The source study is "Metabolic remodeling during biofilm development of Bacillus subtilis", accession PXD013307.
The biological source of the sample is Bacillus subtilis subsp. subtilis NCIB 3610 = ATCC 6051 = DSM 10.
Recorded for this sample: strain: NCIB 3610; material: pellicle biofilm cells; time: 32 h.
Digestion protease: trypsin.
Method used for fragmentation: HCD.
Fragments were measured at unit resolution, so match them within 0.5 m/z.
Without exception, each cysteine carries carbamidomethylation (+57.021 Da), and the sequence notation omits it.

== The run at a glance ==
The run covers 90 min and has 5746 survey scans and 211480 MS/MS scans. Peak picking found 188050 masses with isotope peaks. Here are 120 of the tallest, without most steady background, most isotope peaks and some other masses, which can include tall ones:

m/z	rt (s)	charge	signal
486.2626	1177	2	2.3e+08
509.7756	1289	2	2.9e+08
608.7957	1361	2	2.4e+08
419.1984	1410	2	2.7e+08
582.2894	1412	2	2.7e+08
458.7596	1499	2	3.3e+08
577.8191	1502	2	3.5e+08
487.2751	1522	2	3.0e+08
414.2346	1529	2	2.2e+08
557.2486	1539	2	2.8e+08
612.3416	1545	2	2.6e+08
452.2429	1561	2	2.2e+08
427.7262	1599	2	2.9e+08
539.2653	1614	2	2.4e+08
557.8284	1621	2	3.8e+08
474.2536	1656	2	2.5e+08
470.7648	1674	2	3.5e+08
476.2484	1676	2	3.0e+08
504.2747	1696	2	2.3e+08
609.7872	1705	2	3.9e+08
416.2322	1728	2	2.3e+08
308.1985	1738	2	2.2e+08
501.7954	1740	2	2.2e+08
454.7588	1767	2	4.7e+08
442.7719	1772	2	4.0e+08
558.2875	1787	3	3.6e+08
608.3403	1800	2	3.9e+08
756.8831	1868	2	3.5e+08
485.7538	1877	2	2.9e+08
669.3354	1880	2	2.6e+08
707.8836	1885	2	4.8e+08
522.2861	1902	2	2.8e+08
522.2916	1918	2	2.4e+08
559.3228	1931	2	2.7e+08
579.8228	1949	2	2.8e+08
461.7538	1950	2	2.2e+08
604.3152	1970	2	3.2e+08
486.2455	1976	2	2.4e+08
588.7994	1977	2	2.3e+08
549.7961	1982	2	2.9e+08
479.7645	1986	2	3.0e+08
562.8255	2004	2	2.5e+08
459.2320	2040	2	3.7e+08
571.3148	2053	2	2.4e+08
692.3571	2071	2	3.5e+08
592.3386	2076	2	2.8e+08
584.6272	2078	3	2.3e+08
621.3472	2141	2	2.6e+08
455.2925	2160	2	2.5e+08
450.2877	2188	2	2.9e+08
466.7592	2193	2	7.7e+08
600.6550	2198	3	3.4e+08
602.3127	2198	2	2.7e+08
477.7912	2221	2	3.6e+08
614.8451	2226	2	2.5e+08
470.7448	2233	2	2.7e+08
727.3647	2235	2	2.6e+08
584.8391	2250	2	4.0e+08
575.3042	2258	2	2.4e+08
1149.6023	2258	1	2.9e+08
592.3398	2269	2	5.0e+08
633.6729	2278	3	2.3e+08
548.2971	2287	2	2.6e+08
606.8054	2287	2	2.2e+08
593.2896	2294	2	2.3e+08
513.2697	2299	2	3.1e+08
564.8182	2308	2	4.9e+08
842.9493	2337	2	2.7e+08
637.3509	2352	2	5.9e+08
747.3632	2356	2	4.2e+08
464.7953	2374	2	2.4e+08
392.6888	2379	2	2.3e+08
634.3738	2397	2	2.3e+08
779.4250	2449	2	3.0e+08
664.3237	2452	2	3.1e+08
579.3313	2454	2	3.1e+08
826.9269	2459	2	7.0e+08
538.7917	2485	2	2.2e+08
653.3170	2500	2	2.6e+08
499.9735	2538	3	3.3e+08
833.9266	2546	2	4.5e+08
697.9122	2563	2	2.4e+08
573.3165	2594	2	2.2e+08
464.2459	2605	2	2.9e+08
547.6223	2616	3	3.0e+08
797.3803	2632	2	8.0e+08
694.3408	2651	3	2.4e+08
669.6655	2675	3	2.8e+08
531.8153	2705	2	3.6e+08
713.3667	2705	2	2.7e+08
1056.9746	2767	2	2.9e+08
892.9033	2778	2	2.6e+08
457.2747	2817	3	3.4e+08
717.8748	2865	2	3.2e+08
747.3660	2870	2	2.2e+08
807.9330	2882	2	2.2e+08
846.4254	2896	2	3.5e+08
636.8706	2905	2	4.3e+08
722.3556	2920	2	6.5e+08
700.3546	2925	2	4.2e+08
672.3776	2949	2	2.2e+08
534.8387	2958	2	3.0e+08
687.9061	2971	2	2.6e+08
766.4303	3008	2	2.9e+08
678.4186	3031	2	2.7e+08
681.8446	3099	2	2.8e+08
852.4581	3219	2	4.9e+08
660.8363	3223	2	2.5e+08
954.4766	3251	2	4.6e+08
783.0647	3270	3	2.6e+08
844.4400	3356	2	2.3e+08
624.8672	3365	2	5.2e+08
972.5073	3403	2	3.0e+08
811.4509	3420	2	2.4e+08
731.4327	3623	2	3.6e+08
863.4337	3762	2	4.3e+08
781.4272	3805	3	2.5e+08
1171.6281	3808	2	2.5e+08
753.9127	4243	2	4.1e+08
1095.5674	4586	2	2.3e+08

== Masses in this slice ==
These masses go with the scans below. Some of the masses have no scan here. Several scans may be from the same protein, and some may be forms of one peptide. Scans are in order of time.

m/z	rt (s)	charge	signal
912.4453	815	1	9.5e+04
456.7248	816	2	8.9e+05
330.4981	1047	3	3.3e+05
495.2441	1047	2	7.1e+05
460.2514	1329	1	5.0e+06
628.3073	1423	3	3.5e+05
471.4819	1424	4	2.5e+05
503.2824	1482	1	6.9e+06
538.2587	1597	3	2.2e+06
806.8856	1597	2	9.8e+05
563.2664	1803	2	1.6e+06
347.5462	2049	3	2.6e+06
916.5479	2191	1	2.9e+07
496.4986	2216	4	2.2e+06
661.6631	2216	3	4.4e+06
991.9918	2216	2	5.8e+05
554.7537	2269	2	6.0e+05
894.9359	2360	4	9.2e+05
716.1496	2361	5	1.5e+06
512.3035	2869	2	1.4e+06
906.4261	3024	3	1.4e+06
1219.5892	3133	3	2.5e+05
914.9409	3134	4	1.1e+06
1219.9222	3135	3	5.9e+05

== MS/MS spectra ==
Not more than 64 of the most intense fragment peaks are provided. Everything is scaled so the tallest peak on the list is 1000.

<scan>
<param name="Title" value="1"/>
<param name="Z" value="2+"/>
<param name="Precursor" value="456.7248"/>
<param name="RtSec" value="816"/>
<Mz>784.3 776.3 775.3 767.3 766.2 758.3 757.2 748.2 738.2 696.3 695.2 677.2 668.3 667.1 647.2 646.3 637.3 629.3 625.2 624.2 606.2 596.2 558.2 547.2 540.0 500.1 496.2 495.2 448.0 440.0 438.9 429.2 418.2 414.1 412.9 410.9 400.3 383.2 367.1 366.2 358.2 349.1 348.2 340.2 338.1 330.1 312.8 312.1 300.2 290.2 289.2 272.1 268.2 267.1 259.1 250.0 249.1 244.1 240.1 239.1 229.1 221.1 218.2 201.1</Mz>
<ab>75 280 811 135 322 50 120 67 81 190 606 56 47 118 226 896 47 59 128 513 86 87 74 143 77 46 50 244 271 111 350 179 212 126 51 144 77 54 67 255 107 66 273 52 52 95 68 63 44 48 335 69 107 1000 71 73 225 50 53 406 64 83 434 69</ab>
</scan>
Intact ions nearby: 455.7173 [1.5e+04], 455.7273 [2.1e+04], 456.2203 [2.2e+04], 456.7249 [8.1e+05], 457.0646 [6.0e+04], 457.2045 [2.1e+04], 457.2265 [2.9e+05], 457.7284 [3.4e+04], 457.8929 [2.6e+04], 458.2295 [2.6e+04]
Fragment matches:
  218.2 y2+ +AK
  289.2 y3+ +A
  418.2 y4+ +E
  547.2 y5+ +E
  646.3 y6+ +V
  775.3 y7+ +E
  267.1 b2+ +HE
  366.2 b3+ +V
  495.2 b4+ +E
  624.2 b5+ +E
  695.2 b6+ +A
  766.2 b7+ +A
  201.1 y2-NH3+
  272.1 y3-NH3+
  629.3 y6-NH3+
  249.1 b2-H2O+
  606.2 b5-H2O+
  677.2 b6-H2O+
  748.2 b7-H2O+
  239.1 a2+
  338.1 a3+
  596.2 a5+
  348.2 b3-H2O+ or b6++
  448.0 parent-H2O++
  367.1 b3+ M+1
  496.2 b4+ M+1
  625.2 b5+ M+1
  647.2 y6+ M+1
  696.3 b6+ M+1
  767.3 b7+ M+1
  776.3 y7+ M+1
Putative peptide: HEVEEAAK
Confidence: very high, 99%

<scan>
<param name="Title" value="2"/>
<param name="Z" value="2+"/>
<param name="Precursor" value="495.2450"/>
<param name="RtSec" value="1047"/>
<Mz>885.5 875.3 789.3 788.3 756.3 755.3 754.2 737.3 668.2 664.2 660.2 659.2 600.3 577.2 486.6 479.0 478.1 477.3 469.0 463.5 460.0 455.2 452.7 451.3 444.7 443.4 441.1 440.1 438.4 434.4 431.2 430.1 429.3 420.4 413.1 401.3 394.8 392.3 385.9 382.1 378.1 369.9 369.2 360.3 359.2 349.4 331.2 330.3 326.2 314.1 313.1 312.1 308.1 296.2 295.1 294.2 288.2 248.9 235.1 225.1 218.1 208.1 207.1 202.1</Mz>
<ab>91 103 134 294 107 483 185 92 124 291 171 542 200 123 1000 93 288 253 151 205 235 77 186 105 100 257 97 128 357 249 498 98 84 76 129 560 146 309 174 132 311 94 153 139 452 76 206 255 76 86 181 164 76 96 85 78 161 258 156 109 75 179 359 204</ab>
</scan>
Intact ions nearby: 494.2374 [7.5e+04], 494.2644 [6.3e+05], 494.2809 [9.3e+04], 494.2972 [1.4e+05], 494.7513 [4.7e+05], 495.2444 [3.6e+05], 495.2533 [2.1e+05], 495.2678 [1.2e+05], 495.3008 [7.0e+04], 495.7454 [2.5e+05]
Fragment matches:
  288.2 y2+ +LR
  359.2 y3+ +A
  248.9 y4++ +H
  659.2 y5+ +Y
  330.3 y5++
  788.3 y6+ +E
  394.8 y6++
  875.3 y7+ +S
  438.4 y7++
  202.1 b2+ +NS
  313.1 b3-H2O+
  486.6 parent-H2O++
  360.3 y3+ M+1
  660.2 y5+ M+1
  789.3 y6+ M+1
Putative peptide: NSEYHALR
Confidence: very high, 99%

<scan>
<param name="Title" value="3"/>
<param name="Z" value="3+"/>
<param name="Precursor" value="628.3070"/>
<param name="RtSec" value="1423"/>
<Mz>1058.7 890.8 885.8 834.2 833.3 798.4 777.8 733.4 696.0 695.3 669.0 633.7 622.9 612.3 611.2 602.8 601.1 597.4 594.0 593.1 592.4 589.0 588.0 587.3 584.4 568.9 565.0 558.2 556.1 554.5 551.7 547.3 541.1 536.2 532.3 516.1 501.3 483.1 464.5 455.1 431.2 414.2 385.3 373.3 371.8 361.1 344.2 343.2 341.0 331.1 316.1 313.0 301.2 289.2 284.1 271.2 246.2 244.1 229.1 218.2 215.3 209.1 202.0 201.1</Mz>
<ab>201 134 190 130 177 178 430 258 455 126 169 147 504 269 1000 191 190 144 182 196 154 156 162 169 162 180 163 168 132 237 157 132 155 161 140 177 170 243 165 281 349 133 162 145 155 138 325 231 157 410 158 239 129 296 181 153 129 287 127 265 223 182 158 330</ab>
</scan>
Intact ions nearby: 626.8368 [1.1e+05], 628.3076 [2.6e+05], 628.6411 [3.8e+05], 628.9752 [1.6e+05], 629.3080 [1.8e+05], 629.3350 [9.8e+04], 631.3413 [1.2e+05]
Relative to scan 1, the neutral mass is about 970.46 Da heavier. The peaks in common include that scan's y2+, y3+ and y5+.
Fragment matches:
  218.2 y2+ +AK
  289.2 y3+ +A
  547.3 y5+ +EE
  695.3 y12++
  331.1 b3+ +NSE
  669.0 b11++
  733.4 b12++ +E
  201.1 y2-NH3+
  271.2 y3-H2O+
  798.4 b7-NH3+ or b13++
Putative peptide: NSEYHALRHEVEEAAK
Confidence: very high, 98%

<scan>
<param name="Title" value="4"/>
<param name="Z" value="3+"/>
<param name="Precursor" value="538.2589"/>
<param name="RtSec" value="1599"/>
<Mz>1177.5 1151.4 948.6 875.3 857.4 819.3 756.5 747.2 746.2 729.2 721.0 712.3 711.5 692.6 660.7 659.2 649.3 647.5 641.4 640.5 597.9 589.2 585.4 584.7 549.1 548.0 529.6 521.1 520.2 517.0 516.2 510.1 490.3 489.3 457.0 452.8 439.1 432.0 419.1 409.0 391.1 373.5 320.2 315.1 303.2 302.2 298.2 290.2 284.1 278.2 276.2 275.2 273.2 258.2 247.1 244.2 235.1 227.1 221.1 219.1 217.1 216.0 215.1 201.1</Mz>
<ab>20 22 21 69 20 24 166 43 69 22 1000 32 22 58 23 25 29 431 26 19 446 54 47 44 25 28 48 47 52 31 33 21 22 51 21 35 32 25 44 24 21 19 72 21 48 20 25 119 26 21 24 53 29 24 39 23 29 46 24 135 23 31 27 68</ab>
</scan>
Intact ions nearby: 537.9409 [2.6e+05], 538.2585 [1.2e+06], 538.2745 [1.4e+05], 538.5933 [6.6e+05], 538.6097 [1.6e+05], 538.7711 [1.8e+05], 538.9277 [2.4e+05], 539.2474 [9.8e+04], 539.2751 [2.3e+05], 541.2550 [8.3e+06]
Fragment matches:
  290.2 y2+ +DR
  649.3 y5+ +TEE
  746.2 y6+ +P
  875.3 y7+ +E
  516.2 y8++ +R
  647.5 y10++ +VY
  721.0 y11++ +F
  756.5 y12++ +A
  320.2 b3+ +TAF
  857.4 y7-H2O+
  597.9 y9++ or b10++
  747.2 y6+ M+1
Putative peptide: TAFVYREPTEEDR
Confidence: very high, 99%

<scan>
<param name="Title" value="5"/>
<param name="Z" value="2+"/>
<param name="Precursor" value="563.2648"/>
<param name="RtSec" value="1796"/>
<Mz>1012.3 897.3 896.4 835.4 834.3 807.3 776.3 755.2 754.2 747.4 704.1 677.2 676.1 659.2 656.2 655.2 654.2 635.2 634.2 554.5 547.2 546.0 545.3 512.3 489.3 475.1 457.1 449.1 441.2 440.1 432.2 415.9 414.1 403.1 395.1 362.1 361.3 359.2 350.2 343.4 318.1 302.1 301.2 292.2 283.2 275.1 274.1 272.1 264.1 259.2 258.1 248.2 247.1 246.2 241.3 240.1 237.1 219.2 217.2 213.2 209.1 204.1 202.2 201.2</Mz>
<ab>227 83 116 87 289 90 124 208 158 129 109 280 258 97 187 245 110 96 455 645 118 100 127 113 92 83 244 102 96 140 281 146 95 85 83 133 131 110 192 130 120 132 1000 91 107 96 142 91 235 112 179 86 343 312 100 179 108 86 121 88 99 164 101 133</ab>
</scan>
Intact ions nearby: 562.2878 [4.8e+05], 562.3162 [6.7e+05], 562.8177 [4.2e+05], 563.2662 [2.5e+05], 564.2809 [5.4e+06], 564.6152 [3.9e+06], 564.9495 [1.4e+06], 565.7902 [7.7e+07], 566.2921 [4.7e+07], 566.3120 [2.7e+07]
Fragment matches:
  204.1 y2+ +GK
  301.2 y3+ +P
  432.2 y4+ +M
  547.2 y5+ +D
  634.2 y6+ +S
  747.4 y7+ +L
  834.3 y8+ +S
  292.2 b2+ +QY
  283.2 y3-H2O+
  362.1 b3-NH3+
  475.1 b4-NH3+
  677.2 b6-NH3+
  807.3 b7-H2O+
  264.1 a2+
  274.1 b2-H2O+ or y5++
  554.5 parent-H2O++
  635.2 y6+ M+1
  835.4 y8+ M+1
Putative peptide: QYSLSDMPGK
Confidence: very high, 99%

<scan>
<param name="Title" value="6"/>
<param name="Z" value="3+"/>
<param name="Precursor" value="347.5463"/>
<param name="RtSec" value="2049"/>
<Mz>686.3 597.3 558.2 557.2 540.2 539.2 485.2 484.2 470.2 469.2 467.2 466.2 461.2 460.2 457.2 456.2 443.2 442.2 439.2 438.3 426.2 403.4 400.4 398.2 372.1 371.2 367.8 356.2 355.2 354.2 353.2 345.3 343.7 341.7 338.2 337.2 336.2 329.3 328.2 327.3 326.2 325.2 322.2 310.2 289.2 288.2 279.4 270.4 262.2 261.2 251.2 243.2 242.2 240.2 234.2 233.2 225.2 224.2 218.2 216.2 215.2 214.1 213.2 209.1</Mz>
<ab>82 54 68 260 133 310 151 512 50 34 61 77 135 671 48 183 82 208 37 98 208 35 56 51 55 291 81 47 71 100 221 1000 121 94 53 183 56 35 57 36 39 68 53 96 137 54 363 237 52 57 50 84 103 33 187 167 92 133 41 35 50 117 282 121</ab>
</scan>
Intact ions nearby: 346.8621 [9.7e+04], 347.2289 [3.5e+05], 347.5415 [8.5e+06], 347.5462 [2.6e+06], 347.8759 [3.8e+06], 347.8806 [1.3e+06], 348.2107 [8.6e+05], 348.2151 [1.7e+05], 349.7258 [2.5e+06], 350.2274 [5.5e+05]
Fragment matches:
  218.2 y2+ +AK
  289.2 y3+ +A
  426.2 y4+ +H
  539.2 y5+ +I
  270.4 y5++
  686.3 y6+ +F
  343.7 y6++
  400.4 y7++ +L
  242.2 b2+ +QI
  337.2 b3-H2O+
  484.2 b4-H2O+
  367.8 b6-H2O++
  341.7 parent-H2O+++
  485.2 b4-H2O+ M+1
  540.2 y5+ M+1
Putative peptide: QILFIHAAK
Confidence: very high, 99%

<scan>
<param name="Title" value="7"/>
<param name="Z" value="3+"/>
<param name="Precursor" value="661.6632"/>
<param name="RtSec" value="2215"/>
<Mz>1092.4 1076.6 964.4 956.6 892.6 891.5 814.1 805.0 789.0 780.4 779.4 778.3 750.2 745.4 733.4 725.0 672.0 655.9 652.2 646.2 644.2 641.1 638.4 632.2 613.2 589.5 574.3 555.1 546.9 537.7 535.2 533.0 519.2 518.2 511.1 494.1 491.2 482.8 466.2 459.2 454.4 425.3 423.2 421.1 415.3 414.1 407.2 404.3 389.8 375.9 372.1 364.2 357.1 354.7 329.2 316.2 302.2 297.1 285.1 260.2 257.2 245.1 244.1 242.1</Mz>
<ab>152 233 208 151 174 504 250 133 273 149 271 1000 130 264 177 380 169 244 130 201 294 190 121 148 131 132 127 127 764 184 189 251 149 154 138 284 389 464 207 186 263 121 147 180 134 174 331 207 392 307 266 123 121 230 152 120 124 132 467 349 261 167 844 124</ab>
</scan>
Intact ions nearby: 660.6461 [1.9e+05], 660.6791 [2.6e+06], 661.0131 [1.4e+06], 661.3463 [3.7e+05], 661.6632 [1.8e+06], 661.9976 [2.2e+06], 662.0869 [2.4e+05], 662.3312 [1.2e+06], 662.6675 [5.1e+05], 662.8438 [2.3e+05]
Fragment matches:
  260.2 y2+ +LK
  407.2 y3+ +F
  535.2 y4+ +Q
  891.5 y7+ +IDQ
  1076.6 y9+ +GQ
  672.0 y11++ +HE
  745.4 y12++ +F
  814.1 y13++ +H
  956.6 y16++ +GDL
  244.1 b3+ +AGD
  357.1 b4+ +L
  454.4 b8++
  964.4 b9+ +G
  482.8 b9++
  1092.4 b10+ +Q
  546.9 b10++
  725.0 b13++ +IDQ
  789.0 b14++ +Q
  242.1 y2-H2O+
  518.2 y4-NH3+
  466.2 a5+
  389.8 b7++ or y6++
  778.3 b7+ or y6+
  655.9 parent-H2O+++
  892.6 y7+ M+1
Putative peptide: AGDLHFHEGQIDQQFLK
Confidence: very high, 99%

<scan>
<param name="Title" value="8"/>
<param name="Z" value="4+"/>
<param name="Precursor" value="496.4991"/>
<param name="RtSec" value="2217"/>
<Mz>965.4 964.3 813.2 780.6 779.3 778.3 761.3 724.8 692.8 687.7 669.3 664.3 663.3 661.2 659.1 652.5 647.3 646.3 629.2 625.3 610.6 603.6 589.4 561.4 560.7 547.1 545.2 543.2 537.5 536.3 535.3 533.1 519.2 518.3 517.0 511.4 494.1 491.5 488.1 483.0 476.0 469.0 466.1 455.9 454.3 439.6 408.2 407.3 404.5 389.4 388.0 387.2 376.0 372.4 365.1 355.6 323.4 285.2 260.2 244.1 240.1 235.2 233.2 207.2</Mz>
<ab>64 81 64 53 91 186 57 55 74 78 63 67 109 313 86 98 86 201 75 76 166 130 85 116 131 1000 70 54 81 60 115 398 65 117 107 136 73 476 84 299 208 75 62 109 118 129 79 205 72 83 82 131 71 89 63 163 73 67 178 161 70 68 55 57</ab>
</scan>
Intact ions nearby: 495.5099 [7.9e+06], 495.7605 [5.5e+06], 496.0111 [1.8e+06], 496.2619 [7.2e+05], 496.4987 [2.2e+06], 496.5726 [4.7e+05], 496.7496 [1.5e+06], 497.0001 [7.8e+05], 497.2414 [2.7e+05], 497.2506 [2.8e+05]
Same neutral mass as scan 7, in a different charge state and at about the same time. The peaks in common include that scan's b8++, b9+, b9++, b10++, b13++, y2+, y3+ and y4+.
Fragment matches:
  260.2 y2+ +LK
  407.3 y3+ +F
  535.3 y4+ +Q
  663.3 y5+ +Q
  244.1 b3+ +AGD
  494.1 b5+ +LH
  454.3 b8++ +FHE
  964.3 b9+ +G
  483.0 b9++
  547.1 b10++ +Q
  661.2 b12++ +ID
  724.8 b13++ +Q
  518.3 y4-NH3+
  603.6 y10++ or b11++
  778.3 b7+ or y6+
  408.2 y3+ M+1
Putative peptide: AGDLHFHEGQIDQQFLK
Confidence: very high, 99%

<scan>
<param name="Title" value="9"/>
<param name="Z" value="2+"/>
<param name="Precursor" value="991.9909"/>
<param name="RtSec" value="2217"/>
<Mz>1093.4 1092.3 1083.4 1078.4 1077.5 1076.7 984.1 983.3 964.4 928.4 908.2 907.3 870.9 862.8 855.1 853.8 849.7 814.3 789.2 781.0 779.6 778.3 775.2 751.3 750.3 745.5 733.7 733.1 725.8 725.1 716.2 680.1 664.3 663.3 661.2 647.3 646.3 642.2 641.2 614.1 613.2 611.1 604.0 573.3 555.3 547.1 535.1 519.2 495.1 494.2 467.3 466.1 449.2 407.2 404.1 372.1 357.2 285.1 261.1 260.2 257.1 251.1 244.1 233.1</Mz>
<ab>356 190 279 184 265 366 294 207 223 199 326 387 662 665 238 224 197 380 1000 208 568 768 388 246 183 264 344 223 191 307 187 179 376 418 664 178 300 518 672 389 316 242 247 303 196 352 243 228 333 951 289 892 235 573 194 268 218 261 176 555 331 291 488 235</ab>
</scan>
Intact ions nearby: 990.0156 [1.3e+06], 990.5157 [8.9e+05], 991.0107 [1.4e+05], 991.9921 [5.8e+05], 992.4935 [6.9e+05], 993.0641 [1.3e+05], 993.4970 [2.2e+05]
Same neutral mass as scan 8, in a different charge state and at about the same time. Shared peaks include scan 8's b3+, b5+, b9+, y2+, y3+, y4+ and y5+.
Fragment matches:
  260.2 y2+ +LK
  407.2 y3+ +F
  535.1 y4+ +Q
  663.3 y5+ +Q
  1076.7 y9+
  745.5 y12++ +FHE
  814.3 y13++ +H
  244.1 b3+ +AGD
  357.2 b4+ +L
  494.2 b5+ +H
  641.2 b6+ +F
  907.3 b8+ +HE
  964.4 b9+ +G
  1092.3 b10+ +Q
  646.3 y5-NH3+
  750.3 a7+
  778.3 b7+ or y6+
  495.1 b5+ M+1
Putative peptide: AGDLHFHEGQIDQQFLK
Confidence: very high, 99%

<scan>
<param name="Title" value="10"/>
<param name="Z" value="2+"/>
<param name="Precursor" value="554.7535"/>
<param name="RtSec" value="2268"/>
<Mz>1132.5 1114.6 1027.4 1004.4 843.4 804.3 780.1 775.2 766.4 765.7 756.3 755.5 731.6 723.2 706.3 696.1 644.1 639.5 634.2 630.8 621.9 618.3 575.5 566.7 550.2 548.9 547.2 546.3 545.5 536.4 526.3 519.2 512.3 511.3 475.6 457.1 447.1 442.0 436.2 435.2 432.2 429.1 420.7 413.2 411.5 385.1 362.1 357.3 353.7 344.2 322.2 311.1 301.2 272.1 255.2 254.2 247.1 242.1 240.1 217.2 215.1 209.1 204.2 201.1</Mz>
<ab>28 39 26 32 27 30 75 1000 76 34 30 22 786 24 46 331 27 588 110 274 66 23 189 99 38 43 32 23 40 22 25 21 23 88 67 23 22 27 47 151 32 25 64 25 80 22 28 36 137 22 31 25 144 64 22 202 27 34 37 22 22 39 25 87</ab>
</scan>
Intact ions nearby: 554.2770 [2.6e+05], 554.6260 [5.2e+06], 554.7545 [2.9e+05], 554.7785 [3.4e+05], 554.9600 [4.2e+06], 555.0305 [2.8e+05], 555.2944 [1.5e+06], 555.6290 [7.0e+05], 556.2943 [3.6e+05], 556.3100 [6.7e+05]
Compared with scan 5, the neutral mass is about 17.02 Da lighter. Shared peaks include scan 5's y2+, y3+, y4+, y5+ and y6+.
Fragment matches:
  204.2 y2+ +GK
  301.2 y3+ +P
  432.2 y4+ +M
  547.2 y5+ +D
  634.2 y6+ +S
  362.1 b3+ +[-17.0265]-QYS
  344.2 b3-H2O+
  457.1 b4-H2O+
  247.1 a2+
Putative peptide: [-17.0265]-QYSLSDMPGK
Confidence: high, 90%

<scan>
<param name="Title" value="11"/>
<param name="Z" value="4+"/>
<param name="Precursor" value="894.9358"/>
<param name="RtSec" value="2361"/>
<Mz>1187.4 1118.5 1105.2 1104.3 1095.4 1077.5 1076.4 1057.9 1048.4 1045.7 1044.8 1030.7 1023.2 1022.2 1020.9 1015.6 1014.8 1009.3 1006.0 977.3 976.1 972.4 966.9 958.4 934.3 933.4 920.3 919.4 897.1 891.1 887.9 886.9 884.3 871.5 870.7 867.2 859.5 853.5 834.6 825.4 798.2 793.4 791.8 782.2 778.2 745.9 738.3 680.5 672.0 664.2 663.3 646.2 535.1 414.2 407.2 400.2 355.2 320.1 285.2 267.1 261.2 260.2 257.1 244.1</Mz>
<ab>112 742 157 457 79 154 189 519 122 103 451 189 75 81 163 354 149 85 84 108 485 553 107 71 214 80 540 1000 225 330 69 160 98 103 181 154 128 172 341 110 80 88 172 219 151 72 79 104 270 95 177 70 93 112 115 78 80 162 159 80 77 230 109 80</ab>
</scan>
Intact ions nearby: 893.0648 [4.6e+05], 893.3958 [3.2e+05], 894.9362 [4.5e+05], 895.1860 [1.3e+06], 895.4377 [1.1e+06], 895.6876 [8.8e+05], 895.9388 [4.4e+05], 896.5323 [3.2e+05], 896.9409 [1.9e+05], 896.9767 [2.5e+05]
Against scan 7, this peptide measures about 1593.75 Da heavier. Shared peaks include scan 7's y2+, y3+, y4+, y9+ and y11++.
Fragment matches:
  260.2 y2+ +LK
  407.2 y3+ +F
  535.1 y4+ +Q
  663.3 y5+ +Q
  778.2 y6+ +D
  1076.4 y9+ +GQI
  672.0 y11++ +HE
  870.7 y14++ +LHF
  320.1 b3+ +TAF
  738.3 b6+ +VYR
  867.2 b7+ +E
  919.4 b16++
  976.1 b17++ +L
  1044.8 b18++ +H
  834.6 b21+++ +FHE
  972.4 b25+++
  646.2 y5-NH3+
  1048.4 b9-NH3+
  966.9 b17-H2O++
  664.2 y5+ M+1
  1077.5 y9+ M+1
Putative peptide: TAFVYREPTEEDRAGDLHFHEGQIDQQFLK
Confidence: very high, 99%

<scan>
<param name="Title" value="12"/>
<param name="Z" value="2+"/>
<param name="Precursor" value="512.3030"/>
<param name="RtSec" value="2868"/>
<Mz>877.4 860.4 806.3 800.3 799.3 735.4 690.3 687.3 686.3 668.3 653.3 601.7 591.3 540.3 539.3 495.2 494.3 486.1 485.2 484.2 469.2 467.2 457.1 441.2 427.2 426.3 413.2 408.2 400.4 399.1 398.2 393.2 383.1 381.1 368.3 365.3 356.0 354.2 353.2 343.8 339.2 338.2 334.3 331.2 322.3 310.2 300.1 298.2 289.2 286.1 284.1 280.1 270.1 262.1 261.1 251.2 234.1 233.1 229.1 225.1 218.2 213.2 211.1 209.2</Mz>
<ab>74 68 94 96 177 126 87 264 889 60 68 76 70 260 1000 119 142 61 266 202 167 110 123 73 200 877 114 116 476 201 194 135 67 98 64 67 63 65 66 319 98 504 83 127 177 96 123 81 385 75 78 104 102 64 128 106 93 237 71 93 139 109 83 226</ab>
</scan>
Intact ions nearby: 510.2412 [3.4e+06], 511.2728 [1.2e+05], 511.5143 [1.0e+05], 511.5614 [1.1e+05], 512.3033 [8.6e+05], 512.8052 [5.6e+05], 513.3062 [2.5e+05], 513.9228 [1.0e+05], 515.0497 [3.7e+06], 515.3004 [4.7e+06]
Compared with scan 6, this peptide measures about 17.03 Da lighter. Recurring here: that scan's y2+, y3+, y4+, y5+, y5++, y6+, y6++ and y7++. Moved by the same mass: scan 6's b2+ to 225.1.
Fragment matches:
  218.2 y2+ +AK
  289.2 y3+ +A
  426.3 y4+ +H
  539.3 y5+ +I
  270.1 y5++
  686.3 y6+ +F
  343.8 y6++
  799.3 y7+ +L
  400.4 y7++
  225.1 b2+ +[-17.0265]-QI
  338.2 b3+ +L
  485.2 b4+ +F
  735.4 b6+ +IH
  806.3 b7+ +A
  877.4 b8+ +A
  668.3 y6-H2O+
  467.2 b4-H2O+
  860.4 b8-NH3+
  310.2 a3+
  427.2 y4+ M+1
  486.1 b4+ M+1
  540.3 y5+ M+1
  687.3 y6+ M+1
  800.3 y7+ M+1
Putative peptide: [-17.0265]-QILFIHAAK
Confidence: very high, 99%

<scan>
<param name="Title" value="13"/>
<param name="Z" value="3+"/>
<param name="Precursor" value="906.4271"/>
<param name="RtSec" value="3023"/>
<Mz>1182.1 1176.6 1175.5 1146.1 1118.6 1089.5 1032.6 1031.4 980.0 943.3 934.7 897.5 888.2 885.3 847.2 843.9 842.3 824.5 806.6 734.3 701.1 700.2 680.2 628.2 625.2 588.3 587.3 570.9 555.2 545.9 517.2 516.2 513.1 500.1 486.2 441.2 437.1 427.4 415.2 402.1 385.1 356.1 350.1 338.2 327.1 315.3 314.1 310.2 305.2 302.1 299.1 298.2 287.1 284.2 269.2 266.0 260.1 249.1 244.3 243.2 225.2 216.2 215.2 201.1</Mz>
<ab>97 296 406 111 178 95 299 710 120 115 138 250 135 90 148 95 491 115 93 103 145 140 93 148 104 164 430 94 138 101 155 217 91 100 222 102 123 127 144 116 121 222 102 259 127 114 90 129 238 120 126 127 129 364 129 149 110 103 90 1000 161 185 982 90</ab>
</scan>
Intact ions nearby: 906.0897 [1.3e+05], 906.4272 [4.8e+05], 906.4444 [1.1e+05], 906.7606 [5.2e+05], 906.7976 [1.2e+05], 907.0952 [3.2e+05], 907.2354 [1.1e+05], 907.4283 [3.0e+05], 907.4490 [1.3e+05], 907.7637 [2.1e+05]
Fragment matches:
  284.2 y2+ +HK
  415.2 y3+ +M
  486.2 y4+ +A
  587.3 y5+ +T
  700.2 y6+ +I
  847.2 y7+ +F
  1031.4 y9+ +PS
  1118.6 y10+ +S
  1175.5 y11+ +G
  806.6 y14++ +YIC
  888.2 y15++ +Y
  1146.1 y20++
  243.2 b2+ +EL
  356.1 b3+ +I
  427.4 b4+ +A
  943.3 b9+
  843.9 b15++
  266.0 y2-H2O+
  338.2 b3-H2O+
  215.2 a2+
  1089.5 b10-NH3+ or y19++
  588.3 y5+ M+1
  1032.6 y9+ M+1
  1176.6 y11+ M+1
Putative peptide: ELIANTDADYYICGSPSFITAMHK
Confidence: very high, 99%

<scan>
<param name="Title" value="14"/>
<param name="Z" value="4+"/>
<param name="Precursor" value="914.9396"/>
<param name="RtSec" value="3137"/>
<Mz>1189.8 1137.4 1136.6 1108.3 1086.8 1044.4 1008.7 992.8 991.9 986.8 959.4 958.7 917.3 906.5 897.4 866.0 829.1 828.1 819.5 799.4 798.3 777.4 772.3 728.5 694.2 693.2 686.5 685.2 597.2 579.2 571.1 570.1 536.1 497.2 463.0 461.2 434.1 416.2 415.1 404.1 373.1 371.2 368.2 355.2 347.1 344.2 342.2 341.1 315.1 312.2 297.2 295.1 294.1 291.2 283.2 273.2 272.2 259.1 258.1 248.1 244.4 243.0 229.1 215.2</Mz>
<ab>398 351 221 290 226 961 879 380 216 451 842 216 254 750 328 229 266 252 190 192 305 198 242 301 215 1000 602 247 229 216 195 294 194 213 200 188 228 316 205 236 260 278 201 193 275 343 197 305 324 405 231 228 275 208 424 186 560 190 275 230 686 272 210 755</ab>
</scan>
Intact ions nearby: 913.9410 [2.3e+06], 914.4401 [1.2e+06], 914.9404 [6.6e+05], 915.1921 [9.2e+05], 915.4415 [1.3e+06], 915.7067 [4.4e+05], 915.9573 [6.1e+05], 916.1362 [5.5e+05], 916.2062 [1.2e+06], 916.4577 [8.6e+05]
Fragment matches:
  570.1 y5+
  685.2 y6+ +D
  798.3 y7+ +L
  897.4 y8+ +V
  1044.4 y9+ +F
  728.5 y14++
  272.2 b3+ +DGV
  371.2 b4+ +V
  686.5 b13++
  1137.4 b22++
  258.1 y2-NH3+
  799.4 y7+ M+1
Putative peptide: DGVVSSYLHDGLQEGDSIEISAPAGDFVLDHASQK
Confidence: high, 90%

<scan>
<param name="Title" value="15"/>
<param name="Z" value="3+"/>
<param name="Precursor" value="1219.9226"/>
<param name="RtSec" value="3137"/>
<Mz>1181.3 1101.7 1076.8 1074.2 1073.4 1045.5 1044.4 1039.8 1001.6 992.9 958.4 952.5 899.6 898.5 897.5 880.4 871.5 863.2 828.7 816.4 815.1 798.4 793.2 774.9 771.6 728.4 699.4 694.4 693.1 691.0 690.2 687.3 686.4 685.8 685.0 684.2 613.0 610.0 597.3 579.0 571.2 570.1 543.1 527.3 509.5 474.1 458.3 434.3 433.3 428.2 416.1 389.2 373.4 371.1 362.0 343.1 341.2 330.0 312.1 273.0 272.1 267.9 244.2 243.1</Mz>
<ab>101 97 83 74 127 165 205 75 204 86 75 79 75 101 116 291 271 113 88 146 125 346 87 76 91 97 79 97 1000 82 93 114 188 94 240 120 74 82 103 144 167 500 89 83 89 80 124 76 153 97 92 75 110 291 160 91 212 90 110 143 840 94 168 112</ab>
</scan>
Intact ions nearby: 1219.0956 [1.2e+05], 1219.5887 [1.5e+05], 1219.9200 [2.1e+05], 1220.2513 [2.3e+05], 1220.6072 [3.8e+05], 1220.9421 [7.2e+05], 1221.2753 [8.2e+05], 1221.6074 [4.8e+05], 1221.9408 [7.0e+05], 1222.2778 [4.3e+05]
Fragment matches:
  362.0 y3+ +SQK
  433.3 y4+ +A
  570.1 y5+ +H
  798.4 y7+ +LD
  897.5 y8+ +V
  1044.4 y9+ +F
  693.1 y13++
  728.4 y14++ +A
  272.1 b3+ +DGV
  371.1 b4+ +V
  458.3 b5+ +S
  958.4 b9+
  1073.4 b10+ +D
  686.4 b13++ +GLQ
  1001.6 b19++
  1101.7 b21++ +IS
  416.1 y4-NH3+
  527.3 b6-H2O+
  871.5 b17-H2O++
  343.1 y6++ or a4+
  880.4 b17++ or y8-NH3+
  571.2 y5+ M+1
  1045.5 y9+ M+1
  1074.2 b10+ M+1
Putative peptide: DGVVSSYLHDGLQEGDSIEISAPAGDFVLDHASQK via the M+1 peak
Confidence: very high, 99%

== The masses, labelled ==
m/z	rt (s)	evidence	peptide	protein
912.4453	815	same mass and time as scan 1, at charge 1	HEVEEAAK	hmp
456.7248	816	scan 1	HEVEEAAK	hmp
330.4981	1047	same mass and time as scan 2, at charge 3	NSEYHALR	hmp
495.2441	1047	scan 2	NSEYHALR	hmp
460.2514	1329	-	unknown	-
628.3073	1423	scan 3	NSEYHALRHEVEEAAK	hmp
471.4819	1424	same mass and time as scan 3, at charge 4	NSEYHALRHEVEEAAK	hmp
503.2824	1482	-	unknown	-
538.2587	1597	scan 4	TAFVYREPTEEDR	hmp
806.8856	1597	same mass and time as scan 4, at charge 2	TAFVYREPTEEDR	hmp
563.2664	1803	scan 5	QYSLSDMPGK	hmp
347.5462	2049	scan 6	QILFIHAAK	hmp
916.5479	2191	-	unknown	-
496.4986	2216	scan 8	AGDLHFHEGQIDQQFLK	hmp
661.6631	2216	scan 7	AGDLHFHEGQIDQQFLK	hmp
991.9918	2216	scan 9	AGDLHFHEGQIDQQFLK	hmp
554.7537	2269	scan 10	[-17.0265]-QYSLSDMPGK	hmp
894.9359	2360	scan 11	TAFVYREPTEEDRAGDLHFHEGQIDQQFLK	hmp
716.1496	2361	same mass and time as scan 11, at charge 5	TAFVYREPTEEDRAGDLHFHEGQIDQQFLK	hmp
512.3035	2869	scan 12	[-17.0265]-QILFIHAAK	hmp
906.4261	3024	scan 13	ELIANTDADYYICGSPSFITAMHK	hmp
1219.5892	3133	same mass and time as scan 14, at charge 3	DGVVSSYLHDGLQEGDSIEISAPAGDFVLDHASQK	hmp
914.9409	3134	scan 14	DGVVSSYLHDGLQEGDSIEISAPAGDFVLDHASQK	hmp
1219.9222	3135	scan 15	DGVVSSYLHDGLQEGDSIEISAPAGDFVLDHASQK via the M+1 peak	hmp

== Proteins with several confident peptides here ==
- Scans 1, 2, 3, 4, 5, 6, 7, 8, 9, 10, 11, 12, 13, 14 and 15: 10 peptides of Flavohemoprotein (hmp, P49852). These scans cover residues 207-216, 226-260, 289-313 and 319-372 of its 399 residues.